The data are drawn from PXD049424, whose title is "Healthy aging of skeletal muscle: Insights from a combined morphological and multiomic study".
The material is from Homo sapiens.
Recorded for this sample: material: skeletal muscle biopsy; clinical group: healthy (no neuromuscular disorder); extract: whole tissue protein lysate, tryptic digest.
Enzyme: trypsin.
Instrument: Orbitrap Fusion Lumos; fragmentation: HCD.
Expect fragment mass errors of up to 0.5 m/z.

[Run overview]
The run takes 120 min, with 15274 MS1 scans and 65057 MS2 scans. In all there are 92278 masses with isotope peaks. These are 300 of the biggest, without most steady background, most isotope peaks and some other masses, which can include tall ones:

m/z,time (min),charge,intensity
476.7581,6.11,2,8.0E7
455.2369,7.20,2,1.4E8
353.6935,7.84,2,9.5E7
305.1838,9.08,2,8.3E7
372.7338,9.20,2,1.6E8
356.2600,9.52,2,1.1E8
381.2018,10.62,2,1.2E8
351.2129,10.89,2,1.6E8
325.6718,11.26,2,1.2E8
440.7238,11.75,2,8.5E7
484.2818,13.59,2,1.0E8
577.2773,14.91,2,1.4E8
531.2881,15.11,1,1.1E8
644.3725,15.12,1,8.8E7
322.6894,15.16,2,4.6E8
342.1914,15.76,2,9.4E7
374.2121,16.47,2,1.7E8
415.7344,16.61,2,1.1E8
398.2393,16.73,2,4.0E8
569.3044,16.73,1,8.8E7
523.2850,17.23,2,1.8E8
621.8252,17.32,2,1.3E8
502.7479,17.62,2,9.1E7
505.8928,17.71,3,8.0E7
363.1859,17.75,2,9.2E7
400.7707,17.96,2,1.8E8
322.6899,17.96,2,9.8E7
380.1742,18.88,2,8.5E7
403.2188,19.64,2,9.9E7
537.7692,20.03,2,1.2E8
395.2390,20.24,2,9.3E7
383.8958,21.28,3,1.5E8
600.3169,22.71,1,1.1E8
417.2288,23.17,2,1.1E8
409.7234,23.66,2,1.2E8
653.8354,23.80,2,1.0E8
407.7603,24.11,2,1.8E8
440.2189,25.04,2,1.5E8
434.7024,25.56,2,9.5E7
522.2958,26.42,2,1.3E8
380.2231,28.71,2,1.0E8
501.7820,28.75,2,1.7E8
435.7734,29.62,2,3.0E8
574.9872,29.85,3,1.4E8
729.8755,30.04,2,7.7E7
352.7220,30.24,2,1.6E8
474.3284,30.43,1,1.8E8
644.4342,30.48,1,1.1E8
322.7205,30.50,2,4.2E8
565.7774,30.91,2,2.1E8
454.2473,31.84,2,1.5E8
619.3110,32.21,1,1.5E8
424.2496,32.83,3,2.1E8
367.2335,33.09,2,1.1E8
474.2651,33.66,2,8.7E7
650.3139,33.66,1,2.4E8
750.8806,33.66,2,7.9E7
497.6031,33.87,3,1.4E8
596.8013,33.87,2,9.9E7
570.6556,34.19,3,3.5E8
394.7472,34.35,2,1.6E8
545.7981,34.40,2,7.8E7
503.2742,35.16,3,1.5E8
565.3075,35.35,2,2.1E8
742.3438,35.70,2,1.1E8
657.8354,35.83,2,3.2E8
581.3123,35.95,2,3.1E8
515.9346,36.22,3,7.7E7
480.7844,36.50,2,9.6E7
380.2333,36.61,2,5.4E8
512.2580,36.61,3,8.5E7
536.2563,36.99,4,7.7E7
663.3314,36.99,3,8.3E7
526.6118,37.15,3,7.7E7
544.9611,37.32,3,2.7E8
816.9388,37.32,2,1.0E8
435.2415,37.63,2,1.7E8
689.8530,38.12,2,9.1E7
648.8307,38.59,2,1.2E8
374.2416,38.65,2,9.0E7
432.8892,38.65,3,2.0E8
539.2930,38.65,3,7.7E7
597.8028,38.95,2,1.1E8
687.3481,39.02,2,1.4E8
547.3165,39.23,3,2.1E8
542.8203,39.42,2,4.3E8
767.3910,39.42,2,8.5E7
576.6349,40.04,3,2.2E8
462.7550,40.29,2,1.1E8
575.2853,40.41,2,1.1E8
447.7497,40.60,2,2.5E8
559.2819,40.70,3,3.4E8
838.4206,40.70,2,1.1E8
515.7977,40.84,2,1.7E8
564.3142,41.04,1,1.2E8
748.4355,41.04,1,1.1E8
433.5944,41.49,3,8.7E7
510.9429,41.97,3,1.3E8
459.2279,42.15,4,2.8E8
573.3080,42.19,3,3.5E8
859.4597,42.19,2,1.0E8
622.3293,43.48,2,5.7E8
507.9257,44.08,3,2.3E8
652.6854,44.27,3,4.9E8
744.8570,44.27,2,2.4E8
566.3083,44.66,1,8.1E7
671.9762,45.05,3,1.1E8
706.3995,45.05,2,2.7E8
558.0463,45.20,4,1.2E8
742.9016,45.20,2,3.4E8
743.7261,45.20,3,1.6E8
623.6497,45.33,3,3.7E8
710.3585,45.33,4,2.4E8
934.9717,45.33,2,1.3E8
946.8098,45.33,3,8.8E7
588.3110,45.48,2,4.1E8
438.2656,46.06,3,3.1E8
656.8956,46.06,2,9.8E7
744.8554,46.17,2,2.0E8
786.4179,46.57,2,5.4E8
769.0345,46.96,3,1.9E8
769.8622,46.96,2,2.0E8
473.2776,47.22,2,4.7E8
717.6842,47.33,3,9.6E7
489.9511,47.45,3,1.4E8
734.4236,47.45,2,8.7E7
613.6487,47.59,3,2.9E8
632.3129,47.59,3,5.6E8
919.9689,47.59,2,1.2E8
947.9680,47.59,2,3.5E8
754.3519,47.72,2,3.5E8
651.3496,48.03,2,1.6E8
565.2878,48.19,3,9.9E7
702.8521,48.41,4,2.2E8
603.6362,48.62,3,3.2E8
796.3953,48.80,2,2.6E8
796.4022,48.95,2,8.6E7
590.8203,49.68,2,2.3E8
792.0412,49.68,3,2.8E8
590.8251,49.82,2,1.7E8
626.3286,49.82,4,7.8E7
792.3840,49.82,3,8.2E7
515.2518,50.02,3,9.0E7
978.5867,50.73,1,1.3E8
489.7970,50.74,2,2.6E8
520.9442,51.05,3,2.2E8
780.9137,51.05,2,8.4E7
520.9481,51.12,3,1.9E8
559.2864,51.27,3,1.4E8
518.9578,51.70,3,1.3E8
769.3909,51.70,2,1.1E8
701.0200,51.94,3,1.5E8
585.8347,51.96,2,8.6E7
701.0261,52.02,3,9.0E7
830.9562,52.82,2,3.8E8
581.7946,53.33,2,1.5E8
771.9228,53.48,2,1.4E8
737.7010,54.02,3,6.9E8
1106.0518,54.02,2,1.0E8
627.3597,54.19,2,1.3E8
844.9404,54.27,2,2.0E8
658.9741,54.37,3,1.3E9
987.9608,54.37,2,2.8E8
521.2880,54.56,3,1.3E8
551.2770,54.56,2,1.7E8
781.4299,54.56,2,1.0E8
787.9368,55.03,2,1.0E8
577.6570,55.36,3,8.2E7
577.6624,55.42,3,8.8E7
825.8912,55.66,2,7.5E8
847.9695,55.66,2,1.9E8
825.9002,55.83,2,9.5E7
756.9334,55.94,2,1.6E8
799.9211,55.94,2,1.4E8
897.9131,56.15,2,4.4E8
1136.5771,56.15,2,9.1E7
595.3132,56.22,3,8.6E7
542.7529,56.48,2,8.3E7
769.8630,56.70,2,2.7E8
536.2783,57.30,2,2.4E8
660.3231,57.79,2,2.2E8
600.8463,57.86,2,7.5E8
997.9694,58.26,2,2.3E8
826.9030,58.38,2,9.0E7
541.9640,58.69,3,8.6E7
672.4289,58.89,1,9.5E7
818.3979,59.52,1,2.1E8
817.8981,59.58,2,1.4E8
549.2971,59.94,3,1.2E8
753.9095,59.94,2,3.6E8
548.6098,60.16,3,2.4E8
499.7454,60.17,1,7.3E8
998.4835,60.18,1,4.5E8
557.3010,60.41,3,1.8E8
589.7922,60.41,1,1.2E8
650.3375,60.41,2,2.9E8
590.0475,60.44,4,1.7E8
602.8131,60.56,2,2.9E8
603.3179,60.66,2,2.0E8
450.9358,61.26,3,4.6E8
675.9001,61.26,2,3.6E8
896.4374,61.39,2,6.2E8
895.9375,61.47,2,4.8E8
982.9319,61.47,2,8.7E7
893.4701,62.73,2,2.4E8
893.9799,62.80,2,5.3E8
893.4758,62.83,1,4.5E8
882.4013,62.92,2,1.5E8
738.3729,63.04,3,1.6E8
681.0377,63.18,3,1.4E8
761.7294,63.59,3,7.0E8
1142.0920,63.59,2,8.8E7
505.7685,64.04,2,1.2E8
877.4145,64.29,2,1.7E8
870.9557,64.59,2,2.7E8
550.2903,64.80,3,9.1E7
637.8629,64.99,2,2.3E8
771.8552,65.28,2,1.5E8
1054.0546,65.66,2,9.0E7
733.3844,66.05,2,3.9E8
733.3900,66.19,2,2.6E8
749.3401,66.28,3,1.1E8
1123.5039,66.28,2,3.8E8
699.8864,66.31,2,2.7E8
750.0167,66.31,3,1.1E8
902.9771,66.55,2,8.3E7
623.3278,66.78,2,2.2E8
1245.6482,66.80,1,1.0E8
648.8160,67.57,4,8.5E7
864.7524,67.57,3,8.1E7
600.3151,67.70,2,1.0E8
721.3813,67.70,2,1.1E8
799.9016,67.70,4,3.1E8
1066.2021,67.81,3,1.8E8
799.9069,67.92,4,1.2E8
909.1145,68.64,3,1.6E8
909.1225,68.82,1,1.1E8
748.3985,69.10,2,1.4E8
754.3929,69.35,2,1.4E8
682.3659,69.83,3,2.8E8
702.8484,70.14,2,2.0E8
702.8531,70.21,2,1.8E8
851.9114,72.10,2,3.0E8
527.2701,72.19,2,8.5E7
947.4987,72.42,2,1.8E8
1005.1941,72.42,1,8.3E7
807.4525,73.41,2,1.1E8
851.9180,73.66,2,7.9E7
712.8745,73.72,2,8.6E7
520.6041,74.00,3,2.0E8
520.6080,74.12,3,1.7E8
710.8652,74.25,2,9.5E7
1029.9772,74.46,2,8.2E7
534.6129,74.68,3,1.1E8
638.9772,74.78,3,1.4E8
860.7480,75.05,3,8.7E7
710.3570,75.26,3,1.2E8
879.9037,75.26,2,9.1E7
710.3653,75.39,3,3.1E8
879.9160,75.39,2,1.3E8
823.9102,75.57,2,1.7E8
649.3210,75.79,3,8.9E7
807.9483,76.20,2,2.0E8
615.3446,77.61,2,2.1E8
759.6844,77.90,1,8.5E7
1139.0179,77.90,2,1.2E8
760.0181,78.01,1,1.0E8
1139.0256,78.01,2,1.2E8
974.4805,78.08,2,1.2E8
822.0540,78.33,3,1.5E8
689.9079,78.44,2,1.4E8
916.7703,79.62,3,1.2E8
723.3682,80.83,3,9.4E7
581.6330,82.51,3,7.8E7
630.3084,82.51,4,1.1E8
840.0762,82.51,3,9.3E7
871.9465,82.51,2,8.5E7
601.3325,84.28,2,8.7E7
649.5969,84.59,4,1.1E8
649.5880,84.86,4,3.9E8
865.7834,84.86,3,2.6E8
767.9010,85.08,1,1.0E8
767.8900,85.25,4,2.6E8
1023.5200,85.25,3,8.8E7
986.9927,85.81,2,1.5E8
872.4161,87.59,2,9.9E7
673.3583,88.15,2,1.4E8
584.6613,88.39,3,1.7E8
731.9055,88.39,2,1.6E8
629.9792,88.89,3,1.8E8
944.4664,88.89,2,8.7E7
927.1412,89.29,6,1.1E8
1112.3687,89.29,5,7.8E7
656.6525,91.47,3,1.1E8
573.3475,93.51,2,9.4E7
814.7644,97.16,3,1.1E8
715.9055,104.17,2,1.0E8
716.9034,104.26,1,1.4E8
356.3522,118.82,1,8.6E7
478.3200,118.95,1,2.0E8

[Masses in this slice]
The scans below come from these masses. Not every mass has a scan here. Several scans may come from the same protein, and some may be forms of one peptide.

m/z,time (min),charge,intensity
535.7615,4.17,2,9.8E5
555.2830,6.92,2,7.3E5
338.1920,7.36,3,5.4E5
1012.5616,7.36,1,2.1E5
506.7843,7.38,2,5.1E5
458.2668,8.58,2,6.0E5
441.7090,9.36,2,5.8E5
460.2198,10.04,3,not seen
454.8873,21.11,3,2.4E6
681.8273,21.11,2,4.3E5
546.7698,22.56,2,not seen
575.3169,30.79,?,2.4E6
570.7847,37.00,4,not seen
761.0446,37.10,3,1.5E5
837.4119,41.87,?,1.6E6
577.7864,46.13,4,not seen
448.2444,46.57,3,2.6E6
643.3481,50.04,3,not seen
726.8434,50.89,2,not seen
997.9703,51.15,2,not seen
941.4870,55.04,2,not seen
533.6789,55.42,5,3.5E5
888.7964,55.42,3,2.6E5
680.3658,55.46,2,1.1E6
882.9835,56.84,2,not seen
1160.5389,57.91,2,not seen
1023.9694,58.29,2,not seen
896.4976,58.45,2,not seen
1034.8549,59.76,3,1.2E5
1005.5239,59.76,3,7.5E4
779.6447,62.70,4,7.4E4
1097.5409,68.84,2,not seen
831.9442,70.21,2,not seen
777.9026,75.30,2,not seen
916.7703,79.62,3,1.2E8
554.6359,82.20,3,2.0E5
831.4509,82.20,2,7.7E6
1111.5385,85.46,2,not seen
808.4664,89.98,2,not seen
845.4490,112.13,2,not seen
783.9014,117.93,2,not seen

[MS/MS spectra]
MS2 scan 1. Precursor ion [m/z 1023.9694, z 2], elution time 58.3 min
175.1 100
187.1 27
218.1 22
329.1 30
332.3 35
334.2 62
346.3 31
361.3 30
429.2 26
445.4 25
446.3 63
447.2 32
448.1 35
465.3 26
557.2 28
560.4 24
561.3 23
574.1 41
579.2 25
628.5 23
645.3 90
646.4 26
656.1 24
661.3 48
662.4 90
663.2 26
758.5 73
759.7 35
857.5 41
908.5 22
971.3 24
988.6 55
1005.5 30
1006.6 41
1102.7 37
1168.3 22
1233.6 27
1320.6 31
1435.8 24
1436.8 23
Call: YSTLM(+15.99)DSMNMVLAQNNAK (0.98)
Protein: Nebulin (NEB, P20929)
Annotated peaks: y(6) = 645.3 | y(7) = 758.5 | y(4) = 446.3 | b(3)-H2O = 334.2 | y(9) = 988.6 | y(12)++ = 661.3 | y(8) = 857.5 | y(10) = 1102.7 | y(3) = 332.3 | y(12) = 1320.6 | y(11) = 1233.6 | y(4)-NH3 = 429.2 | y(6) isotope = 646.4 | b(4) = 465.3 | y(13) = 1435.8 | y(13) isotope = 1436.8 | y(2) = 218.1

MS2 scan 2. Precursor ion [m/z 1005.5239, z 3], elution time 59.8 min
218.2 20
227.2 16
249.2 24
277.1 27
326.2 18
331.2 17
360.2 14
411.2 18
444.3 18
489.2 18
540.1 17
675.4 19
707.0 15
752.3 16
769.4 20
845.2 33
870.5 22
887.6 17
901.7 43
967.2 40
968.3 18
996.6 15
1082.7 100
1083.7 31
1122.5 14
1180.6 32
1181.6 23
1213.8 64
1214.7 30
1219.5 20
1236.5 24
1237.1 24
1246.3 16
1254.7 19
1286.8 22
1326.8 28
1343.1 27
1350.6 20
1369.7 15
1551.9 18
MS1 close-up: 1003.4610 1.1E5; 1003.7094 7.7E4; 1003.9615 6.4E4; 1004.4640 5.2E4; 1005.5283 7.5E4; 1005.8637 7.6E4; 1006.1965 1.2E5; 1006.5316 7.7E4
Call: LYTEAWDKDKTTVHIMPDTPEVLLAK (0.99)
Protein: Nebulin (NEB, P20929)
Annotated peaks: y(10) = 1082.7 | y(11) = 1213.8 | b(15)++ = 901.7 | b(16)++ = 967.2 | b(14)++ = 845.2 | y(10) isotope = 1083.7 | y(11) isotope = 1214.7 | y(12) = 1326.8 | b(23)++ = 1343.1 | b(2) = 277.1 | a(2) = 249.2 | b(21)++ = 1236.5 | y(8) = 870.5 | y(2) = 218.2 | y(7) = 769.4 | y(21)++ = 1219.5 | y(22)++ = 1254.7 | y(4) = 444.3 | b(4)-H2O = 489.2 | b(13) = 1551.9 | y(3) = 331.2 | y(24)++ = 1369.7 | b(9) = 1122.5 | b(3)-H2O = 360.2

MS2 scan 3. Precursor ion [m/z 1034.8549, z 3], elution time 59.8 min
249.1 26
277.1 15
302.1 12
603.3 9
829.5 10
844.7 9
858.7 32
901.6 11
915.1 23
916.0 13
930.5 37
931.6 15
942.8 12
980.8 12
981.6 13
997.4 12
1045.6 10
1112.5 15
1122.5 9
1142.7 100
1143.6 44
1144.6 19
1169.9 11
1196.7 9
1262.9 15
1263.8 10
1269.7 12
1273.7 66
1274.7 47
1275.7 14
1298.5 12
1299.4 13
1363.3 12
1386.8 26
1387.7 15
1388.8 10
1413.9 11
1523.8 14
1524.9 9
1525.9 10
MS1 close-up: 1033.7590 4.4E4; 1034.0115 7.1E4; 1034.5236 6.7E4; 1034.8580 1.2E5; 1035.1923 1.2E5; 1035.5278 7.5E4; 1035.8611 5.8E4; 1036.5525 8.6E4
Call: LYTEAWDKDKTQVHIMPDTPEIMLAR picked at isotope +1 (0.85); else none of these (0.15)
Protein: Nebulin (NEB, P20929)
Annotated peaks: y(10) = 1142.7 | y(11) = 1273.7 | y(11) isotope = 1274.7 | y(10) isotope = 1143.6 | y(8) = 930.5 | b(14)++ = 858.7 | a(2) = 249.1 | y(12) = 1386.8 | b(15)++ = 915.1 | b(2) = 277.1 | y(12) isotope = 1387.7 | y(21)++ = 1262.9 | y(19)++ = 1112.5 | y(8) isotope = 931.6 | y(13) = 1523.8 | y(17)-H2O++ = 981.6 | b(16)++ = 980.8 | y(22)++ = 1298.5 | y(24)+++ = 942.8 | y(20)++ = 1169.9 | y(7) = 829.5 | y(9) = 1045.6 | y(13) isotope = 1524.9 | b(9) = 1122.5 | y(5) = 603.3

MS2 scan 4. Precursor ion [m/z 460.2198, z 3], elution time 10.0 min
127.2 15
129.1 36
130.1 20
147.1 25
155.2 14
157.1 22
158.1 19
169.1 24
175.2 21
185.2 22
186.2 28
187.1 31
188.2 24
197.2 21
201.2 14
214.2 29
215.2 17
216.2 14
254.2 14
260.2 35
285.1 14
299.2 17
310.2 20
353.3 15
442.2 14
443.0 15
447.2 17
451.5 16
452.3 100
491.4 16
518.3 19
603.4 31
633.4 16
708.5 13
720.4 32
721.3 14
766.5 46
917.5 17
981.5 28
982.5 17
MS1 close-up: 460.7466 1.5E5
Call: VNALNM(+15.99)SDAHYK (0.99)
Protein: Nebulin (NEB, P20929)
Annotated peaks: y(1)-H2O = 129.1 | y(6) = 720.4 | b(2) = 214.2 | y(8) = 981.5 | a(2) = 186.2 | y(1) = 147.1 | b(2)-NH3 = 197.2 | y(2) = 310.2 | y(4) = 518.3 | y(3) = 447.2 | y(8) isotope = 982.5 | y(5) = 633.4 | y(8)++ = 491.4 | y(6) isotope = 721.3 | b(3) = 285.1

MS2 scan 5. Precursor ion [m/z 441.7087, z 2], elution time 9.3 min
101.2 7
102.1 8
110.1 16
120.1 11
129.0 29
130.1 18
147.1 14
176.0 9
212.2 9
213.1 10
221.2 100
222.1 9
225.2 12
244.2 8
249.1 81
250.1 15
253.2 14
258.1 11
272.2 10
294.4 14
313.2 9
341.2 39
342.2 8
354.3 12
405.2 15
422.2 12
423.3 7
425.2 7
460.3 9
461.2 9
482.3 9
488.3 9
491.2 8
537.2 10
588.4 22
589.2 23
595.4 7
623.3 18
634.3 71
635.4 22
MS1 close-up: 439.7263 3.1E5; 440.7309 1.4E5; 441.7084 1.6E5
Call: (-17.03)-QHPDQFK (0.90)
Protein: Nebulin (NEB, P20929)
Annotated peaks: a(2) = 221.2 | b(2) = 249.1 | y(5) = 634.3 | b(5) = 589.2 | y(5) isotope = 635.4 | Imm-H = 110.1 | y(3)-NH3 = 405.2 | y(1) = 147.1 | y(3) = 422.2 | Imm-F = 120.1 | y(4) = 537.2

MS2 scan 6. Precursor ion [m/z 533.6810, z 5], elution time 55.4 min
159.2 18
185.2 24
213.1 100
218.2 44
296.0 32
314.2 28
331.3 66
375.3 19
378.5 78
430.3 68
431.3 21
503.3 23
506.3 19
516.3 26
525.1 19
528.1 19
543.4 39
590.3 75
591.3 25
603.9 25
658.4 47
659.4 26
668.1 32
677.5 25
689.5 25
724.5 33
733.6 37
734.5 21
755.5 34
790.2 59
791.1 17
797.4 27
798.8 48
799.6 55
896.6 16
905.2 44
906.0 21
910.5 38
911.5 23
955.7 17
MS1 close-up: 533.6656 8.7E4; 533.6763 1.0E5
Call: EAWDKDKTQIHIMPDTPDIVLAK (0.90)
Protein: Nebulin (NEB, P20929)
Annotated peaks: y(7)++ = 378.5 | y(4) = 430.3 | y(3) = 331.3 | b(13)++ = 798.8 | y(6) = 658.4 | b(15)++ = 905.2 | y(2) = 218.2 | y(5) = 543.4 | b(12)++ = 733.6 | y(7) = 755.5 | b(12)-H2O++ = 724.5 | b(11)-H2O++ = 668.1 | y(3)-NH3 = 314.2 | y(6) isotope = 659.4 | b(15)+++ = 603.9 | y(4) isotope = 431.3 | Imm-W = 159.2 | b(16)++ = 955.7 | y(16)++ = 896.6

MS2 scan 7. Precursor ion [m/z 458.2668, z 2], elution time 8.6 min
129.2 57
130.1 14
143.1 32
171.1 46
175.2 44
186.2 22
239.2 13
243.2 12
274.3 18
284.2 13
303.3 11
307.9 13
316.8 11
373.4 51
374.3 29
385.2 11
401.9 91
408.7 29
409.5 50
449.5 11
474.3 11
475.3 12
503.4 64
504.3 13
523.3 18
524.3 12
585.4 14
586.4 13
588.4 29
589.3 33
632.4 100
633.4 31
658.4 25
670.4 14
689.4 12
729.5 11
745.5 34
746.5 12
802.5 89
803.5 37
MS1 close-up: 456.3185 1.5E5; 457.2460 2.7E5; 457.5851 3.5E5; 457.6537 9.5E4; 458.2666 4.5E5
Call: LGLEEAKR (0.99)
Protein: Nebulin (NEB, P20929)
Annotated peaks: y(5) = 632.4 | y(7)++ = 401.9 | y(7) = 802.5 | y(4) = 503.4 | y(6)++ = 373.4 | b(2) = 171.1 | y(1) = 175.2 | y(7) isotope = 803.5 | y(6) = 745.5 | a(2) = 143.1 | y(5) isotope = 633.4 | y(3) = 374.3 | b(3) = 284.2 | y(4) isotope = 504.3 | y(5)-H2O++ = 307.9 | y(6) isotope = 746.5 | y(5)++ = 316.8 | parent-H2O++ = 449.5 | y(2) = 303.3

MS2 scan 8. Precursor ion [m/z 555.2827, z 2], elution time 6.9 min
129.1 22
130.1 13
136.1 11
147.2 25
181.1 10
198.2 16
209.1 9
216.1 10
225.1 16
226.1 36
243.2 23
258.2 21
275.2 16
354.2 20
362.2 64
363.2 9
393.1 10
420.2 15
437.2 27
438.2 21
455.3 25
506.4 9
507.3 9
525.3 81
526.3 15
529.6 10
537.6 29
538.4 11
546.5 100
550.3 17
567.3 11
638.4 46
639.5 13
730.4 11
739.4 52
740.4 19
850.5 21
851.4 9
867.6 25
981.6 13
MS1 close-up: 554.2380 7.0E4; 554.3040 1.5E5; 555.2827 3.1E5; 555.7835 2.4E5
Call: QNQTLYSQK (0.99)
Protein: Nebulin (NEB, P20929)
Annotated peaks: parent-H2O++ = 546.5 | y(4) = 525.3 | y(3) = 362.2 | y(6) = 739.4 | y(5) = 638.4 | b(2)-NH3 = 226.1 | y(1) = 147.2 | y(7) = 867.6 | b(4)-NH3 = 455.3 | b(2) = 243.2 | y(1)-H2O = 129.1 | y(7)-NH3 = 850.5 | y(2)-NH3 = 258.2 | b(3)-NH3 = 354.2 | y(6) isotope = 740.4 | b(2)-H2O = 225.1 | y(2) = 275.2 | y(4) isotope = 526.3 | y(5) isotope = 639.5 | y(8) = 981.6 | b(6)-H2O = 730.4 | Imm-Y = 136.1 | b(5)-H2O = 567.3 | y(3) isotope = 363.2 | y(4)-H2O = 507.3 | y(7)-NH3 isotope = 851.4

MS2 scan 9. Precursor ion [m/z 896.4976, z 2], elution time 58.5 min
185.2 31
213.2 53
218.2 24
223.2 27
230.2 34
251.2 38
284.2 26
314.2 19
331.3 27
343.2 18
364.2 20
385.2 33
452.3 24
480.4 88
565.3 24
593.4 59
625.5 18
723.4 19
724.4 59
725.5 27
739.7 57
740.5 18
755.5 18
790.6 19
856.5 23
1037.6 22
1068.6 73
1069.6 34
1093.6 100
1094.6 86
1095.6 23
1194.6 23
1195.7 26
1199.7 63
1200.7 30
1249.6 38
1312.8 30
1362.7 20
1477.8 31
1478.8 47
Against scan 6, the neutral mass is about 872.39 Da lighter. The peaks in common include that scan's y(2), y(3) and y(7).
Call: TQIHIMPDTPDIVLAK (0.90)
Protein: Nebulin (NEB, P20929)
Annotated peaks: b(4) = 480.4 | y(10) = 1068.6 | y(11) = 1199.7 | b(6) = 724.4 | b(5) = 593.4 | b(2)-NH3 = 213.2 | b(11) = 1249.6 | b(2) = 230.2 | y(10) isotope = 1069.6 | y(12) = 1312.8 | y(11) isotope = 1200.7 | b(6) isotope = 725.5 | y(3) = 331.3 | a(4) = 452.3 | a(5) = 565.3 | y(2) = 218.2 | y(8) = 856.5 | b(9) = 1037.6 | b(12) = 1362.7 | y(3)-NH3 = 314.2 | b(11)++ = 625.5 | b(3) = 343.2 | y(7) = 755.5

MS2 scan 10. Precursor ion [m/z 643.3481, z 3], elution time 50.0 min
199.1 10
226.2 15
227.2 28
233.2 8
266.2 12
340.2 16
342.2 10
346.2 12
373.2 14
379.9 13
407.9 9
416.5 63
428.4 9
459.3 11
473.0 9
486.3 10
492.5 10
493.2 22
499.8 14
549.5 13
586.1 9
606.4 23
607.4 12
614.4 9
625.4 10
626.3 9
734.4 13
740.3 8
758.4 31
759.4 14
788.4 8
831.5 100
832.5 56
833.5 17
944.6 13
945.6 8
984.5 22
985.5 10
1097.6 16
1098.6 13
Call: HKYTIDPELPQFIQAK (0.99)
Protein: Nebulin (NEB, P20929)
Annotated peaks: y(7) = 831.5 | y(7)++ = 416.5 | y(7) isotope = 832.5 | b(6) = 758.4 | y(5) = 606.4 | b(8) = 984.5 | b(8)++ = 493.2 | b(9) = 1097.6 | b(6) isotope = 759.4 | b(9)++ = 549.5 | b(6)++ = 379.9 | y(8) = 944.6 | b(9) isotope = 1098.6 | y(6) = 734.4 | b(2) = 266.2 | y(3) = 346.2 | y(5) isotope = 607.4 | y(4) = 459.3 | b(5)-H2O = 625.4 | b(8) isotope = 985.5 | b(7)++ = 428.4 | y(10)++ = 586.1 | y(8)++ = 473.0 | y(8) isotope = 945.6

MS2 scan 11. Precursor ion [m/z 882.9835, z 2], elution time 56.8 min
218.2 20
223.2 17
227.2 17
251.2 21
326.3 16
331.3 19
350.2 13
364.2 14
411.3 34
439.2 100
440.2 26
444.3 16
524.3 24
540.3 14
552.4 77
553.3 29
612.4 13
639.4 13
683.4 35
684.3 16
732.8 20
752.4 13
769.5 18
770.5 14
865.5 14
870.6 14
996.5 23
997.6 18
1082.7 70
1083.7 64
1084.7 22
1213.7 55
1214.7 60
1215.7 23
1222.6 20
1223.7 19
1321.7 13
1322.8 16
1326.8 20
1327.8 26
Against scan 2, the neutral mass is about 1249.60 Da lighter. Recurring here: scan 2's y(2), y(3), y(4), y(7), y(8), y(10), y(11) and y(12).
Call: TTVHIMPDTPEVLLAK (0.99)
Protein: Nebulin (NEB, P20929)
Annotated peaks: b(4) = 439.2 | b(5) = 552.4 | y(10) = 1082.7 | y(11) = 1213.7 | b(6) = 683.4 | a(4) = 411.3 | b(5) isotope = 553.3 | b(4) isotope = 440.2 | a(5) = 524.3 | b(9) = 996.5 | y(12) = 1326.8 | y(13)++ = 732.8 | y(2) = 218.2 | b(11) = 1222.6 | b(11) isotope = 1223.7 | y(3) = 331.3 | b(9) isotope = 997.6 | y(7) = 769.5 | b(6) isotope = 684.3 | y(4) = 444.3 | y(8) = 870.6 | a(7) = 752.4 | b(12) = 1321.7

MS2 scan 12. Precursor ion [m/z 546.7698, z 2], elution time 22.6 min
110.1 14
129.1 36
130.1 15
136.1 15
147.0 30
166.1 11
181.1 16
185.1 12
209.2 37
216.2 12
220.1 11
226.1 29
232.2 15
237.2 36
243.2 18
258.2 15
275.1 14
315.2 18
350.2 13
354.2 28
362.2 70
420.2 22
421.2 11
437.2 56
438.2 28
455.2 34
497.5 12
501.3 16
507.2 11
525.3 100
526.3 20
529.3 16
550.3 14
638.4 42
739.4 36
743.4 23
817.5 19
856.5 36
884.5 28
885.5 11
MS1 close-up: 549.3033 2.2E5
Relative to scan 8, the neutral mass is about 17.03 Da lighter. Shared peaks include scan 8's y(1), y(2), y(3), y(4), y(5) and y(6). Moved by the same mass: that scan's b(2) to 226.1.
Call: (-17.03)-QNQTLYSQK (0.99)
Protein: Nebulin (NEB, P20929)
Annotated peaks: y(4) = 525.3 | y(3) = 362.2 | b(4)-H2O = 437.2 | y(5) = 638.4 | b(2)-NH3 = 209.2 | y(1)-H2O = 129.1 | y(6) = 739.4 | b(4) = 455.2 | y(1) = 147.0 | b(2) = 226.1 | b(3) = 354.2 | y(4) isotope = 526.3 | y(2)-NH3 = 258.2 | Imm-Y = 136.1 | y(2) = 275.1 | b(5)-H2O = 550.3

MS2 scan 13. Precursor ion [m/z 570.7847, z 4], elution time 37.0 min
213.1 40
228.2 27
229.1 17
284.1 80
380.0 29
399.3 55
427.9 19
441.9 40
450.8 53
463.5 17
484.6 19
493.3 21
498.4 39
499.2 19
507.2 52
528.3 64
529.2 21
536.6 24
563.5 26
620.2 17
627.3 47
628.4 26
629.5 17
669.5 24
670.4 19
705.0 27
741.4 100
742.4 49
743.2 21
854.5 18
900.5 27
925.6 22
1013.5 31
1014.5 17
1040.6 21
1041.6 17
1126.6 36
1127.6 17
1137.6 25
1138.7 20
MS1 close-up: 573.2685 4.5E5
Call: QSYHHYTLLPDALNVEHSR (0.90)
Protein: Nebulin (NEB, P20929)
Annotated peaks: y(6) = 741.4 | y(4) = 528.3 | y(3) = 399.3 | y(6) isotope = 742.4 | y(5) = 627.3 | b(4)-H2O = 498.4 | b(8)-NH3 = 1013.5 | y(10)+++ = 380.0 | b(12)-H2O++ = 705.0 | b(7)-NH3 = 900.5 | b(9)-H2O++ = 563.5 | y(10) = 1137.6 | b(11)-H2O++ = 669.5 | y(8) = 925.6 | y(9) = 1040.6 | y(4) isotope = 529.2 | y(10) isotope = 1138.7 | y(7)++ = 427.9 | y(7) = 854.5 | y(8)++ = 463.5 | b(8)-NH3 isotope = 1014.5 | y(9) isotope = 1041.6

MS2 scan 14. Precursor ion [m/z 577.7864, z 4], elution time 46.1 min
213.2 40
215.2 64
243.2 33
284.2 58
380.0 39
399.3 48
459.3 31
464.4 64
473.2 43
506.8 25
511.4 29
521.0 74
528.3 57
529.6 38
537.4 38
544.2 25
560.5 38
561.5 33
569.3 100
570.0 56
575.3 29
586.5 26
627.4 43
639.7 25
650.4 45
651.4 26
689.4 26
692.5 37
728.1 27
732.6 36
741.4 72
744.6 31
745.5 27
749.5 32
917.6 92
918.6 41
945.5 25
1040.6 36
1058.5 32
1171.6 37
Compared with scan 13, this peptide measures about 28.01 Da heavier. Shared peaks include scan 13's y(3), y(4), y(5), y(6), y(9) and y(10)+++.
Call: (+27.99)-QSYHHYTLLPDALNVEHSR (0.80); else none of these (0.20)
Protein: Nebulin (NEB, P20929), if the peptide is right
Annotated peaks: y(10)++ = 569.3 | y(9)++ = 521.0 | y(6) = 741.4 | y(4) = 528.3 | y(3) = 399.3 | y(5) = 627.4 | b(7)++ = 473.2 | y(10)+++ = 380.0 | b(9) = 1171.6 | b(11)++ = 692.5 | y(9) = 1040.6 | b(8) = 1058.5 | y(4)-NH3 = 511.4 | b(12)++ = 728.1 | y(17)+++ = 689.4 | b(9)++ = 586.5 | b(4) = 544.2 | b(7) = 945.5

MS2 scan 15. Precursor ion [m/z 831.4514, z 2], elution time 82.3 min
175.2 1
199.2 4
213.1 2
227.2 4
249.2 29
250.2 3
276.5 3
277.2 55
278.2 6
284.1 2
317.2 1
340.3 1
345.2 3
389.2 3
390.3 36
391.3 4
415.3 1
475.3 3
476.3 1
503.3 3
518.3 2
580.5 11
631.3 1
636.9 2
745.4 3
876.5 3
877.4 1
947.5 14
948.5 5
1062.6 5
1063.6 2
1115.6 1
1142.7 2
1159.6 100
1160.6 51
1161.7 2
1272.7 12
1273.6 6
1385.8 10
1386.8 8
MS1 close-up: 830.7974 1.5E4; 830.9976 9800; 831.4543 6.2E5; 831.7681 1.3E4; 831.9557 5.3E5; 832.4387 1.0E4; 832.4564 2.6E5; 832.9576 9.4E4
Call: YILLPDAMNIELTR (0.99)
Protein: Nebulin (NEB, P20929)
Annotated peaks: y(10) = 1159.6 | b(2) = 277.2 | y(10) isotope = 1160.6 | b(3) = 390.3 | a(2) = 249.2 | y(8) = 947.5 | y(11) = 1272.7 | y(10)++ = 580.5 | y(12) = 1385.8 | b(11) = 1273.6 | y(9) = 1062.6 | y(8) isotope = 948.5 | b(3) isotope = 391.3 | y(6) = 745.4 | a(4) = 475.3 | y(3) = 389.2 | y(7) = 876.5 | b(4) = 503.3 | y(4) = 518.3 | y(9) isotope = 1063.6 | y(7) isotope = 877.4 | y(5) = 631.3 | y(1) = 175.2

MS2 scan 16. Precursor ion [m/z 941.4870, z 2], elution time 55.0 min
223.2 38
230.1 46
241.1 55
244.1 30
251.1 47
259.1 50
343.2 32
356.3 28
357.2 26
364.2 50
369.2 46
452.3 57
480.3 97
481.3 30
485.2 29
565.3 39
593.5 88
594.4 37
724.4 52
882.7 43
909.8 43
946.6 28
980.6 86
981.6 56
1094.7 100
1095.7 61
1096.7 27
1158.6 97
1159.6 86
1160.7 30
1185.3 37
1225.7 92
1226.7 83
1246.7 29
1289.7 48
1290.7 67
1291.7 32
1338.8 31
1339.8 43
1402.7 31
Call: TQIHIMPDTPEIM(+15.99)LAR (0.90)
Protein: Nebulin (NEB, P20929)
Annotated peaks: b(4) = 480.3 | y(10) = 1158.6 | b(5) = 593.5 | y(10) isotope = 1159.6 | a(4) = 452.3 | b(6) = 724.4 | y(11) = 1289.7 | b(2) = 230.1 | b(5) isotope = 594.4 | b(3) = 343.2 | y(12) = 1402.7 | b(4) isotope = 481.3 | b(11)-NH3 = 1246.7 | y(8) = 946.6

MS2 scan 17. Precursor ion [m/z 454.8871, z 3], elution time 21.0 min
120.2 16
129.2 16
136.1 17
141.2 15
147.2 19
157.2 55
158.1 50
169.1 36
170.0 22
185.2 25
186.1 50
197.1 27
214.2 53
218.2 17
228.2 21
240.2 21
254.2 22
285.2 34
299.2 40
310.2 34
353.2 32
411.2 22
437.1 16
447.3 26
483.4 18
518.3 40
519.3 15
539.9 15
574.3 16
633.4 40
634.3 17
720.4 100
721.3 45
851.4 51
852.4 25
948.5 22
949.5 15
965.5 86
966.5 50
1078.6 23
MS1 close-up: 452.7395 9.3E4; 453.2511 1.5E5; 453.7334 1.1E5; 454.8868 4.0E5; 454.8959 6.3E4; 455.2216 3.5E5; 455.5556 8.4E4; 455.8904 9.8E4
Relative to scan 4, this peptide measures about 16.00 Da lighter. The peaks in common include that scan's b(2), b(3), y(1), y(2), y(3), y(4), y(5) and y(6). Moved by the same mass, divided by the ion's charge: that scan's y(8) to 965.5, y(8)++ to 483.4.
Call: VNALNMSDAHYK (0.99)
Protein: Nebulin (NEB, P20929)
Annotated peaks: y(6) = 720.4 | y(8) = 965.5 | b(2) = 214.2 | y(7) = 851.4 | a(2) = 186.1 | y(8) isotope = 966.5 | y(6) isotope = 721.3 | y(5) = 633.4 | y(4) = 518.3 | b(3) = 285.2 | y(2) = 310.2 | b(2)-NH3 = 197.1 | y(3) = 447.3 | y(7) isotope = 852.4 | y(9) = 1078.6 | y(8)-NH3 = 948.5 | y(1) = 147.2 | y(8)++ = 483.4 | y(5) isotope = 634.3 | Imm-Y = 136.1 | y(1)-H2O = 129.2 | y(8)-NH3 isotope = 949.5 | y(4) isotope = 519.3 | y(9)++ = 539.9

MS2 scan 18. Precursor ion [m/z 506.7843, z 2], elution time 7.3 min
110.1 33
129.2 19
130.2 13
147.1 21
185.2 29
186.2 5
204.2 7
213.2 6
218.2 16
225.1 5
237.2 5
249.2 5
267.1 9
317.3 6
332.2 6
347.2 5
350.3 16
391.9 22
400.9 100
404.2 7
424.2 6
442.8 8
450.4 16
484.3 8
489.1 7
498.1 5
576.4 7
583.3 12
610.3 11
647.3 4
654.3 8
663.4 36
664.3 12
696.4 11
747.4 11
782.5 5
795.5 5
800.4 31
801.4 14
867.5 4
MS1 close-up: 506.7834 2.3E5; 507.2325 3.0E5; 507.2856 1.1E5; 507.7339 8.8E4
Call: LVHSMQVAK (0.99)
Protein: Nebulin (NEB, P20929)
Annotated peaks: y(7)++ = 400.9 | y(6) = 663.4 | Imm-H = 110.1 | y(7) = 800.4 | a(2) = 185.2 | y(7)-H2O++ = 391.9 | y(1) = 147.1 | y(1)-H2O = 129.2 | b(3) = 350.3 | y(8)++ = 450.4 | y(2) = 218.2 | y(7) isotope = 801.4 | y(6) isotope = 664.3 | b(6) = 696.4 | y(5) = 576.4 | b(2) = 213.2 | y(3) = 317.3 | y(7)-H2O = 782.5 | b(7) = 795.5

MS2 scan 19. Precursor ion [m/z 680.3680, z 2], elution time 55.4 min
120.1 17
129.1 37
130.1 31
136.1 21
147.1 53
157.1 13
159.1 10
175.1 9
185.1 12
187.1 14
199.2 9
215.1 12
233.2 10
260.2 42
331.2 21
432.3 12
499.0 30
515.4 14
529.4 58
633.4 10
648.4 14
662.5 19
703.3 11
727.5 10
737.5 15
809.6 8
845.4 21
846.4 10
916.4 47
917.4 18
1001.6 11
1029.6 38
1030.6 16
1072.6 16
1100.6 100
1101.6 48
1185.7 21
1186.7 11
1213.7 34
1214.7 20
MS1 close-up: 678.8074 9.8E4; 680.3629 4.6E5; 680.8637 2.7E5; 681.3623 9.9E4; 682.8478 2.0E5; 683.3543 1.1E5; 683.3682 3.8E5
Call: (+27.99)-GYDLRPDAIAIK (0.75); else none of these (0.25)
Protein: Nebulin (NEB, P20929), if the peptide is right
Annotated peaks: b(10) = 1100.6 | y(1) = 147.1 | b(10) isotope = 1101.6 | b(8) = 916.4 | y(2) = 260.2 | b(9) = 1029.6 | y(1)-H2O = 129.1 | b(11) = 1213.7 | y(9)++ = 499.0 | a(11) = 1185.7 | y(3) = 331.2 | b(7) = 845.4 | Imm-Y = 136.1 | b(11) isotope = 1214.7 | b(8) isotope = 917.4 | b(9) isotope = 1030.6 | y(5) = 515.4 | a(9) = 1001.6 | y(7) = 727.5 | b(5) = 633.4 | b(7) isotope = 846.4

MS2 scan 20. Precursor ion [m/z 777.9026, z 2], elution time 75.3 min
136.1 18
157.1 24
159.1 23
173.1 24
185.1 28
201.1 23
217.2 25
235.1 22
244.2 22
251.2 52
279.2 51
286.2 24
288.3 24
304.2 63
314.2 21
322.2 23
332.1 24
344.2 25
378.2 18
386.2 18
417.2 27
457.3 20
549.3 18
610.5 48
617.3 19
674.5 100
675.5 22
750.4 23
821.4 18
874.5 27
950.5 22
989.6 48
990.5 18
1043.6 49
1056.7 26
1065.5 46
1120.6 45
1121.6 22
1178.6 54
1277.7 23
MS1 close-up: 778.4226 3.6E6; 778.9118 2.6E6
Call: FSSLMDSIPM(+15.99)VLAK (0.90)
Protein: Nebulin (NEB, P20929)
Annotated peaks: y(6) = 674.5 | b(3)-H2O = 304.2 | y(9) = 989.6 | y(10) = 1120.6 | b(4)-H2O = 417.2 | y(8) = 874.5 | b(2)-H2O = 217.2 | b(3) = 322.2 | y(2)-NH3 = 201.1 | b(7)-H2O = 750.4 | y(10) isotope = 1121.6 | a(9) = 950.5 | y(6) isotope = 675.5 | b(2) = 235.1 | y(3)-NH3 = 314.2 | y(11)++ = 617.3 | y(9) isotope = 990.5 | b(5)-NH3 = 549.3

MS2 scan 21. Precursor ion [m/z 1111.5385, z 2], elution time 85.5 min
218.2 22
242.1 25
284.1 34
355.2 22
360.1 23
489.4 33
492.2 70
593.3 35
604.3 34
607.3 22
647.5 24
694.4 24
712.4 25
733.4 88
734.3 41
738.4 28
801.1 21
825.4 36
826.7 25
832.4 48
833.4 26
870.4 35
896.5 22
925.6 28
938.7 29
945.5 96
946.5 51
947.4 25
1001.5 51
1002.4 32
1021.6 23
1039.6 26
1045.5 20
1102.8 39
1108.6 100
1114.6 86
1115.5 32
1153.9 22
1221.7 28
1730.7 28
Call: (+27.99)-NVIHTYNMLPDAMSFELAK (0.85); else none of these (0.15)
Protein: Nebulin (NEB, P20929)
Annotated peaks: y(10) = 1108.6 | b(9) = 1114.6 | b(4) = 492.2 | b(8) = 1001.5 | parent-H2O++ = 1102.8 | y(7) = 825.4 | b(7) = 870.4 | b(5) = 593.3 | b(8) isotope = 1002.4 | b(9) isotope = 1115.5 | y(16)-H2O++ = 925.6 | b(6)-H2O = 738.4 | y(11) = 1221.7 | y(15) = 1730.7 | b(2) = 242.1 | y(6) = 694.4 | y(5) = 607.3 | y(2) = 218.2 | b(3) = 355.2 | y(8) = 896.5

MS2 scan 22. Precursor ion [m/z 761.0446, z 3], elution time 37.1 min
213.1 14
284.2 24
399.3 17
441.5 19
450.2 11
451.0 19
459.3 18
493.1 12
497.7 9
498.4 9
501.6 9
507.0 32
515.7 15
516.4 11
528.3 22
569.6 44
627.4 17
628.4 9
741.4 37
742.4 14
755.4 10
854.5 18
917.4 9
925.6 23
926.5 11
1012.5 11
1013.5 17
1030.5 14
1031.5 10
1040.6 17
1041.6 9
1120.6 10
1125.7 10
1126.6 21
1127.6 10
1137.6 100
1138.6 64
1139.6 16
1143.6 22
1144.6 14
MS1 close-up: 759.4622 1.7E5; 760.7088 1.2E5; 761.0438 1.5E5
Call: QSYHHYTLLPDALNVEHSR picked at isotope +1 (0.99)
Protein: Nebulin (NEB, P20929)
Annotated peaks: y(10) = 1137.6 | y(10) isotope = 1138.6 | y(10)++ = 569.6 | y(6) = 741.4 | b(8)-H2O++ = 507.0 | y(8) = 925.6 | y(4) = 528.3 | b(9) = 1143.6 | b(9)-NH3 = 1126.6 | b(7)++ = 459.3 | y(7) = 854.5 | y(9) = 1040.6 | b(8)-NH3 = 1013.5 | y(3) = 399.3 | y(5) = 627.4 | b(9) isotope = 1144.6 | b(8) = 1030.5 | y(6) isotope = 742.4 | y(8) isotope = 926.5 | b(4) = 516.4 | b(8)-H2O = 1012.5 | b(9)-NH3 isotope = 1127.6 | b(8) isotope = 1031.5 | y(10)-NH3 = 1120.6 | y(9) isotope = 1041.6 | b(7) = 917.4 | y(5) isotope = 628.4

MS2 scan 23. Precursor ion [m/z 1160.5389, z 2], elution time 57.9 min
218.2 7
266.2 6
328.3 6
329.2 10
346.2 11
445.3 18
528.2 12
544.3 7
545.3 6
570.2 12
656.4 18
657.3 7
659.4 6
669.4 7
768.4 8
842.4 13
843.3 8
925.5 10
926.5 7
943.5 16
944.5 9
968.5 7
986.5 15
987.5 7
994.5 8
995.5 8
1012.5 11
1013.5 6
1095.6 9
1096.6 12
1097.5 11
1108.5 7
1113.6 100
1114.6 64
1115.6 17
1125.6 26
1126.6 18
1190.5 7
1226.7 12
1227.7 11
Call: NYLHQWTC(+47.98)LPDQNDVVQAK (0.90)
Protein: Nebulin (NEB, P20929)
Annotated peaks: y(10) = 1113.6 | y(10) isotope = 1114.6 | y(4) = 445.3 | b(5) = 656.4 | b(7) = 943.5 | b(6) = 842.4 | y(10)-NH3 = 1096.6 | y(11) = 1226.7 | b(4) = 528.2 | y(11) isotope = 1227.7 | y(3) = 346.2 | b(7)-H2O = 925.5 | y(3)-NH3 = 329.2 | y(10)-H2O = 1095.6 | b(7) isotope = 944.5 | b(6) isotope = 843.3 | y(5) = 544.3 | y(2) = 218.2 | b(9)-NH3 = 1190.5 | b(5) isotope = 657.3 | y(6) = 659.4 | y(3)-H2O = 328.3

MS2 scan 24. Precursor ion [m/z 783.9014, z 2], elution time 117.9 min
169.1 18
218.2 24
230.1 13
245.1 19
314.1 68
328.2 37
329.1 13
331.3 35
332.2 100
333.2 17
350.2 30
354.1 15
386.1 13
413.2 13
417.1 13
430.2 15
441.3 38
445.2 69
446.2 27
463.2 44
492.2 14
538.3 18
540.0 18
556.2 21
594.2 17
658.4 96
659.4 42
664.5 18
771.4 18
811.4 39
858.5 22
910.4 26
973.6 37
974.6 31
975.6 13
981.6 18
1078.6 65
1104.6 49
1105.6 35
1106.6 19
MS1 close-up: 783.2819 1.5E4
Call: (+27.99)-FSSLMDSIPMVLAK (0.90)
Protein: Nebulin (NEB, P20929)
Annotated peaks: b(3)-H2O = 332.2 | y(6) = 658.4 | b(4)-H2O = 445.2 | y(10) = 1104.6 | b(4) = 463.2 | y(6) isotope = 659.4 | y(9) = 973.6 | y(10) isotope = 1105.6 | y(3) = 331.3 | b(3) = 350.2 | b(4)-H2O isotope = 446.2 | y(2) = 218.2 | y(8) = 858.5 | b(2)-H2O = 245.1 | y(7) = 771.4 | b(5) = 594.2 | y(4) or y(8)++ = 430.2 | y(4)-NH3 = 413.2

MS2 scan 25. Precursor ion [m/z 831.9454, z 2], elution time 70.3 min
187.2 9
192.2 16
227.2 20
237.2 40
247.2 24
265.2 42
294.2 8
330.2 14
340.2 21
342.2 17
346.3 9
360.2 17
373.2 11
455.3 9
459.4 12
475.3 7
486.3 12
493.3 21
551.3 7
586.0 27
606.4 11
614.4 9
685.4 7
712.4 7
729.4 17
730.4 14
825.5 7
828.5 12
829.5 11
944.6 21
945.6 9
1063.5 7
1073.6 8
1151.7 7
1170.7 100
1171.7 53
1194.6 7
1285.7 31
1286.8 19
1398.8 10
Relative to scan 10, this peptide measures about 265.15 Da lighter. Shared peaks include scan 10's y(3), y(4), y(5), y(8) and y(10)++. Moved by the same mass: scan 10's b(6) to 493.3 (b(4) here).
Call: YTIDPELPQFIQAK (0.90)
Protein: Nebulin (NEB, P20929)
Annotated peaks: y(10) = 1170.7 | y(10) isotope = 1171.7 | b(2) = 265.2 | a(2) = 237.2 | y(11) = 1285.7 | y(10)++ = 586.0 | b(2)-H2O = 247.2 | b(4) = 493.3 | y(8) = 944.6 | y(11) isotope = 1286.8 | b(3)-H2O = 360.2 | y(4) = 459.4 | y(5) = 606.4 | y(12) = 1398.8 | y(3) = 346.3 | y(8) isotope = 945.6 | y(9) = 1073.6 | b(4)-H2O = 475.3

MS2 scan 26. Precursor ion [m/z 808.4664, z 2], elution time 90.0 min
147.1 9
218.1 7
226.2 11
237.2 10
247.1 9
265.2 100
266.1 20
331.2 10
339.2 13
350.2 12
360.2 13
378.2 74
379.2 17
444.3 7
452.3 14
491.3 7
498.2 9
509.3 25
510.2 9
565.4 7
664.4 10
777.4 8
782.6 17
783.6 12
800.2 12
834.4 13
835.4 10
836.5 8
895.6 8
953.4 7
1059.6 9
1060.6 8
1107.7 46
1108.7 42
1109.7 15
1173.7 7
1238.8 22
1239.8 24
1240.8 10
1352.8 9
Call: (+27.99)-VHIMPDIPQIILAK (0.85); else none of these (0.15)
Protein: Nebulin (NEB, P20929)
Annotated peaks: b(2) = 265.2 | b(3) = 378.2 | y(10) = 1107.7 | b(4) = 509.3 | y(11) = 1238.8 | y(7) = 782.6 | b(3) isotope = 379.2 | b(3)-H2O = 360.2 | b(7) = 834.4 | a(3) = 350.2 | a(2) = 237.2 | y(3) = 331.2 | b(4) isotope = 510.2 | b(9) = 1059.6 | b(2)-H2O = 247.1 | y(1) = 147.1 | y(8) = 895.6 | b(4)-H2O = 491.3 | y(2) = 218.1 | y(4) = 444.3

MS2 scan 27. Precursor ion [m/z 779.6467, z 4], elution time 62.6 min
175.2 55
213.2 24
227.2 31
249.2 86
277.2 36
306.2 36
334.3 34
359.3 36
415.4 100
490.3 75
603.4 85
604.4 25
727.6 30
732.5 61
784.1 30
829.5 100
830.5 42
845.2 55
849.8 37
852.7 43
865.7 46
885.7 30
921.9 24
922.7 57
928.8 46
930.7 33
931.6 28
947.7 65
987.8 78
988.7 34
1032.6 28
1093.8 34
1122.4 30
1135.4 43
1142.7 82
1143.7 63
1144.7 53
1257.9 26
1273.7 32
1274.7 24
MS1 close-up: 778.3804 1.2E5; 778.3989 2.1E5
Call: LYTEAWDKDKTQIHIMPDTPEIMLAR (0.90)
Protein: Nebulin (NEB, P20929)
Annotated peaks: y(7)++ = 415.4 | y(7) = 829.5 | a(2) = 249.2 | y(5) = 603.4 | y(10) = 1142.7 | b(16)++ = 987.8 | y(4) = 490.3 | y(10) isotope = 1143.7 | y(6) = 732.5 | y(1) = 175.2 | b(14)++ = 865.7 | y(7) isotope = 830.5 | y(3) = 359.3 | b(2) = 277.2 | b(18)++ = 1093.8 | y(8) = 930.7 | y(11) = 1273.7 | y(5) isotope = 604.4 | y(11) isotope = 1274.7 | b(15)++ = 921.9

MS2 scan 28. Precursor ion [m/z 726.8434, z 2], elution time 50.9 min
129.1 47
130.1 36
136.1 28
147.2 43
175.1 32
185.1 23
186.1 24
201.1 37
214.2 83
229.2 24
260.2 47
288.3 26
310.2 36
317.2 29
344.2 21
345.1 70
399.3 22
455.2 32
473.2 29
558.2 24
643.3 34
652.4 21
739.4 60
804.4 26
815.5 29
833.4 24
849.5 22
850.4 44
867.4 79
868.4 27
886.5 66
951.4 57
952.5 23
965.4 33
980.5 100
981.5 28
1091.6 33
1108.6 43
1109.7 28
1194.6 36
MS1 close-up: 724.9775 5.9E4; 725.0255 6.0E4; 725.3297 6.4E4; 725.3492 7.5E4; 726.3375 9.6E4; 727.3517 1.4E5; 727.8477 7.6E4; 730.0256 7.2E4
Call: (+27.99)-NAMQIQSDNLYK (0.85); else none of these (0.15)
Protein: Nebulin (NEB, P20929)
Annotated peaks: y(8) = 980.5 | b(2) = 214.2 | y(7) = 867.4 | b(3) = 345.1 | y(6) = 739.4 | y(1)-H2O = 129.1 | y(1) = 147.2 | y(9) = 1108.6 | y(2) = 310.2 | b(4)-H2O = 455.2 | a(3) = 317.2 | b(4) = 473.2 | Imm-Y = 136.1 | y(8) isotope = 981.5 | y(9) isotope = 1109.7 | y(7) isotope = 868.4 | a(5) = 558.2 | a(2) = 186.1 | y(7)-H2O = 849.5 | y(5) = 652.4

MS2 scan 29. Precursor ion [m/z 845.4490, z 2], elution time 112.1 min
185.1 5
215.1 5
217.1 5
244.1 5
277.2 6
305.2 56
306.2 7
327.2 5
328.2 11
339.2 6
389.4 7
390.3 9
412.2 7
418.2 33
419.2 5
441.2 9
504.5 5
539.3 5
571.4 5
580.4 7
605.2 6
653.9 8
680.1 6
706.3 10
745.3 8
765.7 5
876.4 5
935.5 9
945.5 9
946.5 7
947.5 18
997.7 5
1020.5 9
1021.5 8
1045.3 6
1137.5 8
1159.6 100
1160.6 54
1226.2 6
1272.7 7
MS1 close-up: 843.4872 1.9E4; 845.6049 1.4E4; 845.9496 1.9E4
Against scan 15, this peptide measures about 28.00 Da heavier. Recurring here: that scan's y(3), y(6), y(7), y(8), y(10), y(10)++ and y(11). Shifted by that mass: scan 15's b(2) to 305.2, b(3) to 418.2.
Call: (+27.99)-YILLPDAMNIELTR (0.85); else none of these (0.15)
Protein: Nebulin (NEB, P20929)
Annotated peaks: y(10) = 1159.6 | b(2) = 305.2 | y(10) isotope = 1160.6 | b(3) = 418.2 | y(8) = 947.5 | a(3) = 390.3 | b(8) = 945.5 | y(6) = 745.3 | y(3) = 389.4 | y(11) = 1272.7 | y(10)++ = 580.4 | a(2) = 277.2 | y(7) = 876.4 | b(3) isotope = 419.2 | y(10)-H2O++ = 571.4

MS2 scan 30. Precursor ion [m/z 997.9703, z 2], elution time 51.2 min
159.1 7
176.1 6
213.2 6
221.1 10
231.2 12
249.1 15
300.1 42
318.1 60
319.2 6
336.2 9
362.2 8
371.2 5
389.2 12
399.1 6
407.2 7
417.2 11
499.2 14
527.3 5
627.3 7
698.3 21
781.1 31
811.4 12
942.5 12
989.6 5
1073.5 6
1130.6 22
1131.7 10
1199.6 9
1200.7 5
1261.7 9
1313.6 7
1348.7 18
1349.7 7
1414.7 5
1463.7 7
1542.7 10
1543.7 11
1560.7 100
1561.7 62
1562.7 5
Call: FTSVPDSM(+15.99)GM(+15.99)VLAQHNTK (0.99)
Protein: Nebulin (NEB, P20929)
Annotated peaks: y(14) = 1560.7 | y(14) isotope = 1561.7 | b(3)-H2O = 318.1 | y(14)++ = 781.1 | y(6) = 698.3 | y(12) = 1348.7 | b(2) = 249.1 | y(4) = 499.2 | y(7) = 811.4 | y(2)-NH3 or b(2)-H2O = 231.2 | y(14)-NH3 = 1543.7 | b(4)-H2O = 417.2 | a(2) = 221.1 | y(14)-H2O = 1542.7 | y(11) = 1261.7 | b(3) = 336.2 | y(3) = 362.2 | y(5) = 627.3 | y(12) isotope = 1349.7 | a(4) = 407.2 | y(13) = 1463.7

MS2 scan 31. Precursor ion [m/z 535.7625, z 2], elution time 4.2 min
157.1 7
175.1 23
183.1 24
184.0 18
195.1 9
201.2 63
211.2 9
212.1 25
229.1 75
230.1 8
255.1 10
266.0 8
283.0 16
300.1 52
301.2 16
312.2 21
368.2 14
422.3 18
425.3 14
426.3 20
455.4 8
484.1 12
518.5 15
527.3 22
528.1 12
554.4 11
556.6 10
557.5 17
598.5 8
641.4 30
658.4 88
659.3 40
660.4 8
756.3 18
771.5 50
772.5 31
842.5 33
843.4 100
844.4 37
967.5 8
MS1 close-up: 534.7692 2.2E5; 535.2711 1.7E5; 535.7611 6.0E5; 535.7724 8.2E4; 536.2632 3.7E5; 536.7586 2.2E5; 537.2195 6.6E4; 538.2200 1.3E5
Call: NNAITMNHR (0.99)
Protein: Nebulin (NEB, P20929)
Annotated peaks: y(5) = 658.4 | b(2) = 229.1 | a(2) = 201.2 | b(3) = 300.1 | y(6) = 771.5 | y(5) isotope = 659.3 | y(7) = 842.5 | y(6) isotope = 772.5 | b(2)-NH3 = 212.1 | y(1) = 175.1 | y(2) = 312.2 | y(3) = 426.3 | y(4) = 557.5 | b(3)-NH3 = 283.0 | b(2)-H2O = 211.2 | y(1)-H2O = 157.1

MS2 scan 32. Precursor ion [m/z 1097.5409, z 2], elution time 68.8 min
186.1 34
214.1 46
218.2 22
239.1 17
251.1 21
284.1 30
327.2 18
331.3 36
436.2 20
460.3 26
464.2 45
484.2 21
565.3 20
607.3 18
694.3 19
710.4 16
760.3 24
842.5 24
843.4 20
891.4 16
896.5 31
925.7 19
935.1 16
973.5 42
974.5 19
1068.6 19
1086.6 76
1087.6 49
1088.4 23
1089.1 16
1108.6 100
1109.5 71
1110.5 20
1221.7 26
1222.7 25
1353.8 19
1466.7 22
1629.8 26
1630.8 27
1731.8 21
Compared with scan 21, the neutral mass is about 28.00 Da lighter. Shared peaks include scan 21's y(2), y(5), y(6), y(8), y(10) and y(11). Moved by the same mass: scan 21's b(2) to 214.1, b(3) to 327.2, b(4) to 464.2, b(5) to 565.3, b(7) to 842.5.
Call: NVIHTYNMLPDAMSFELAK (0.99)
Protein: Nebulin (NEB, P20929)
Annotated peaks: y(10) = 1108.6 | b(9) = 1086.6 | y(10) isotope = 1109.5 | b(9) isotope = 1087.6 | b(2) = 214.1 | b(4) = 464.2 | b(8) = 973.5 | y(3) = 331.3 | a(2) = 186.1 | y(8) = 896.5 | y(14) isotope = 1630.8 | y(14) = 1629.8 | y(4) = 460.3 | y(11) = 1221.7 | b(7) = 842.5 | y(13) = 1466.7 | y(2) = 218.2 | b(5) = 565.3 | a(4) = 436.2 | y(6) = 694.3 | b(8) isotope = 974.5 | b(9)-H2O = 1068.6 | y(5) = 607.3 | b(3) = 327.2 | b(6)-H2O = 710.4

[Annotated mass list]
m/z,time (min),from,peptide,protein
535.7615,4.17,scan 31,NNAITMNHR,NEB
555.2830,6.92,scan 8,QNQTLYSQK,NEB
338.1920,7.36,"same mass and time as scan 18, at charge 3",LVHSMQVAK,NEB
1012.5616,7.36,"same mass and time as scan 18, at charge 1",LVHSMQVAK,NEB
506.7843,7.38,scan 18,LVHSMQVAK,NEB
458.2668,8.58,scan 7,LGLEEAKR,NEB
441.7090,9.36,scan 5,(-17.03)-QHPDQFK,NEB
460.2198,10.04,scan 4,VNALNM(+15.99)SDAHYK,NEB
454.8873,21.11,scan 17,VNALNMSDAHYK,NEB
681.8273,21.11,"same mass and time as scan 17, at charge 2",VNALNMSDAHYK,NEB
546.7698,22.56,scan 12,(-17.03)-QNQTLYSQK,NEB
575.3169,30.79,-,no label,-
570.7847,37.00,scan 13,QSYHHYTLLPDALNVEHSR,NEB
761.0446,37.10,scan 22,QSYHHYTLLPDALNVEHSR picked at isotope +1,NEB
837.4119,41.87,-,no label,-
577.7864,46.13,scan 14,(+27.99)-QSYHHYTLLPDALNVEHSR (uncertain),"NEB, if the peptide is right"
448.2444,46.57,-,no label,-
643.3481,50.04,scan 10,HKYTIDPELPQFIQAK,NEB
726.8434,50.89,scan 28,(+27.99)-NAMQIQSDNLYK,NEB
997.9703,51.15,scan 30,FTSVPDSM(+15.99)GM(+15.99)VLAQHNTK,NEB
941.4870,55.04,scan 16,TQIHIMPDTPEIM(+15.99)LAR,NEB
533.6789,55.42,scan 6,EAWDKDKTQIHIMPDTPDIVLAK,NEB
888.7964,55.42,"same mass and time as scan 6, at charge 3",EAWDKDKTQIHIMPDTPDIVLAK,NEB
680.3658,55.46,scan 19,(+27.99)-GYDLRPDAIAIK (uncertain),"NEB, if the peptide is right"
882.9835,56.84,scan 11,TTVHIMPDTPEVLLAK,NEB
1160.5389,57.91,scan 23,NYLHQWTC(+47.98)LPDQNDVVQAK,NEB
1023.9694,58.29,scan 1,YSTLM(+15.99)DSMNMVLAQNNAK,NEB
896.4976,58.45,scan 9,TQIHIMPDTPDIVLAK,NEB
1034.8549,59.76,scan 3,LYTEAWDKDKTQVHIMPDTPEIMLAR picked at isotope +1,NEB
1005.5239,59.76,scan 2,LYTEAWDKDKTTVHIMPDTPEVLLAK,NEB
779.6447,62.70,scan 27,LYTEAWDKDKTQIHIMPDTPEIMLAR,NEB
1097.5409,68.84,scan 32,NVIHTYNMLPDAMSFELAK,NEB
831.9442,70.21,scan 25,YTIDPELPQFIQAK,NEB
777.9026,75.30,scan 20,FSSLMDSIPM(+15.99)VLAK,NEB
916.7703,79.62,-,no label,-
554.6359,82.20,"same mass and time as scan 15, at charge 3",YILLPDAMNIELTR,NEB
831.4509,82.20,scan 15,YILLPDAMNIELTR,NEB
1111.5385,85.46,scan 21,(+27.99)-NVIHTYNMLPDAMSFELAK,NEB
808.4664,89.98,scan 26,(+27.99)-VHIMPDIPQIILAK,NEB
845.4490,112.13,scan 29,(+27.99)-YILLPDAMNIELTR,NEB
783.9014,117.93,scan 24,(+27.99)-FSSLMDSIPMVLAK,NEB

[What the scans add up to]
- Scans 1, 2, 3, 4, 5, 6, 7, 8, 9, 10, 11, 12, 13, 15, 16, 17, 18, 20, 21, 22, 23, 24, 25, 26, 27, 28, 29, 30, 31 and 32: 24 peptides of Nebulin (NEB, P20929). These scans cover residues 1481-1498, 1514-1541, 1651-1681, 1895-1913, 1969-1986, 2004-2017, 2087-2095, 2144-2157, 2262-2270, 2383-2401, 2482-2504, 2692-2747, 2760-2767, 2965-2990 and 3451-3476 of its 8525 residues. Scans 14 and 19 may belong here too.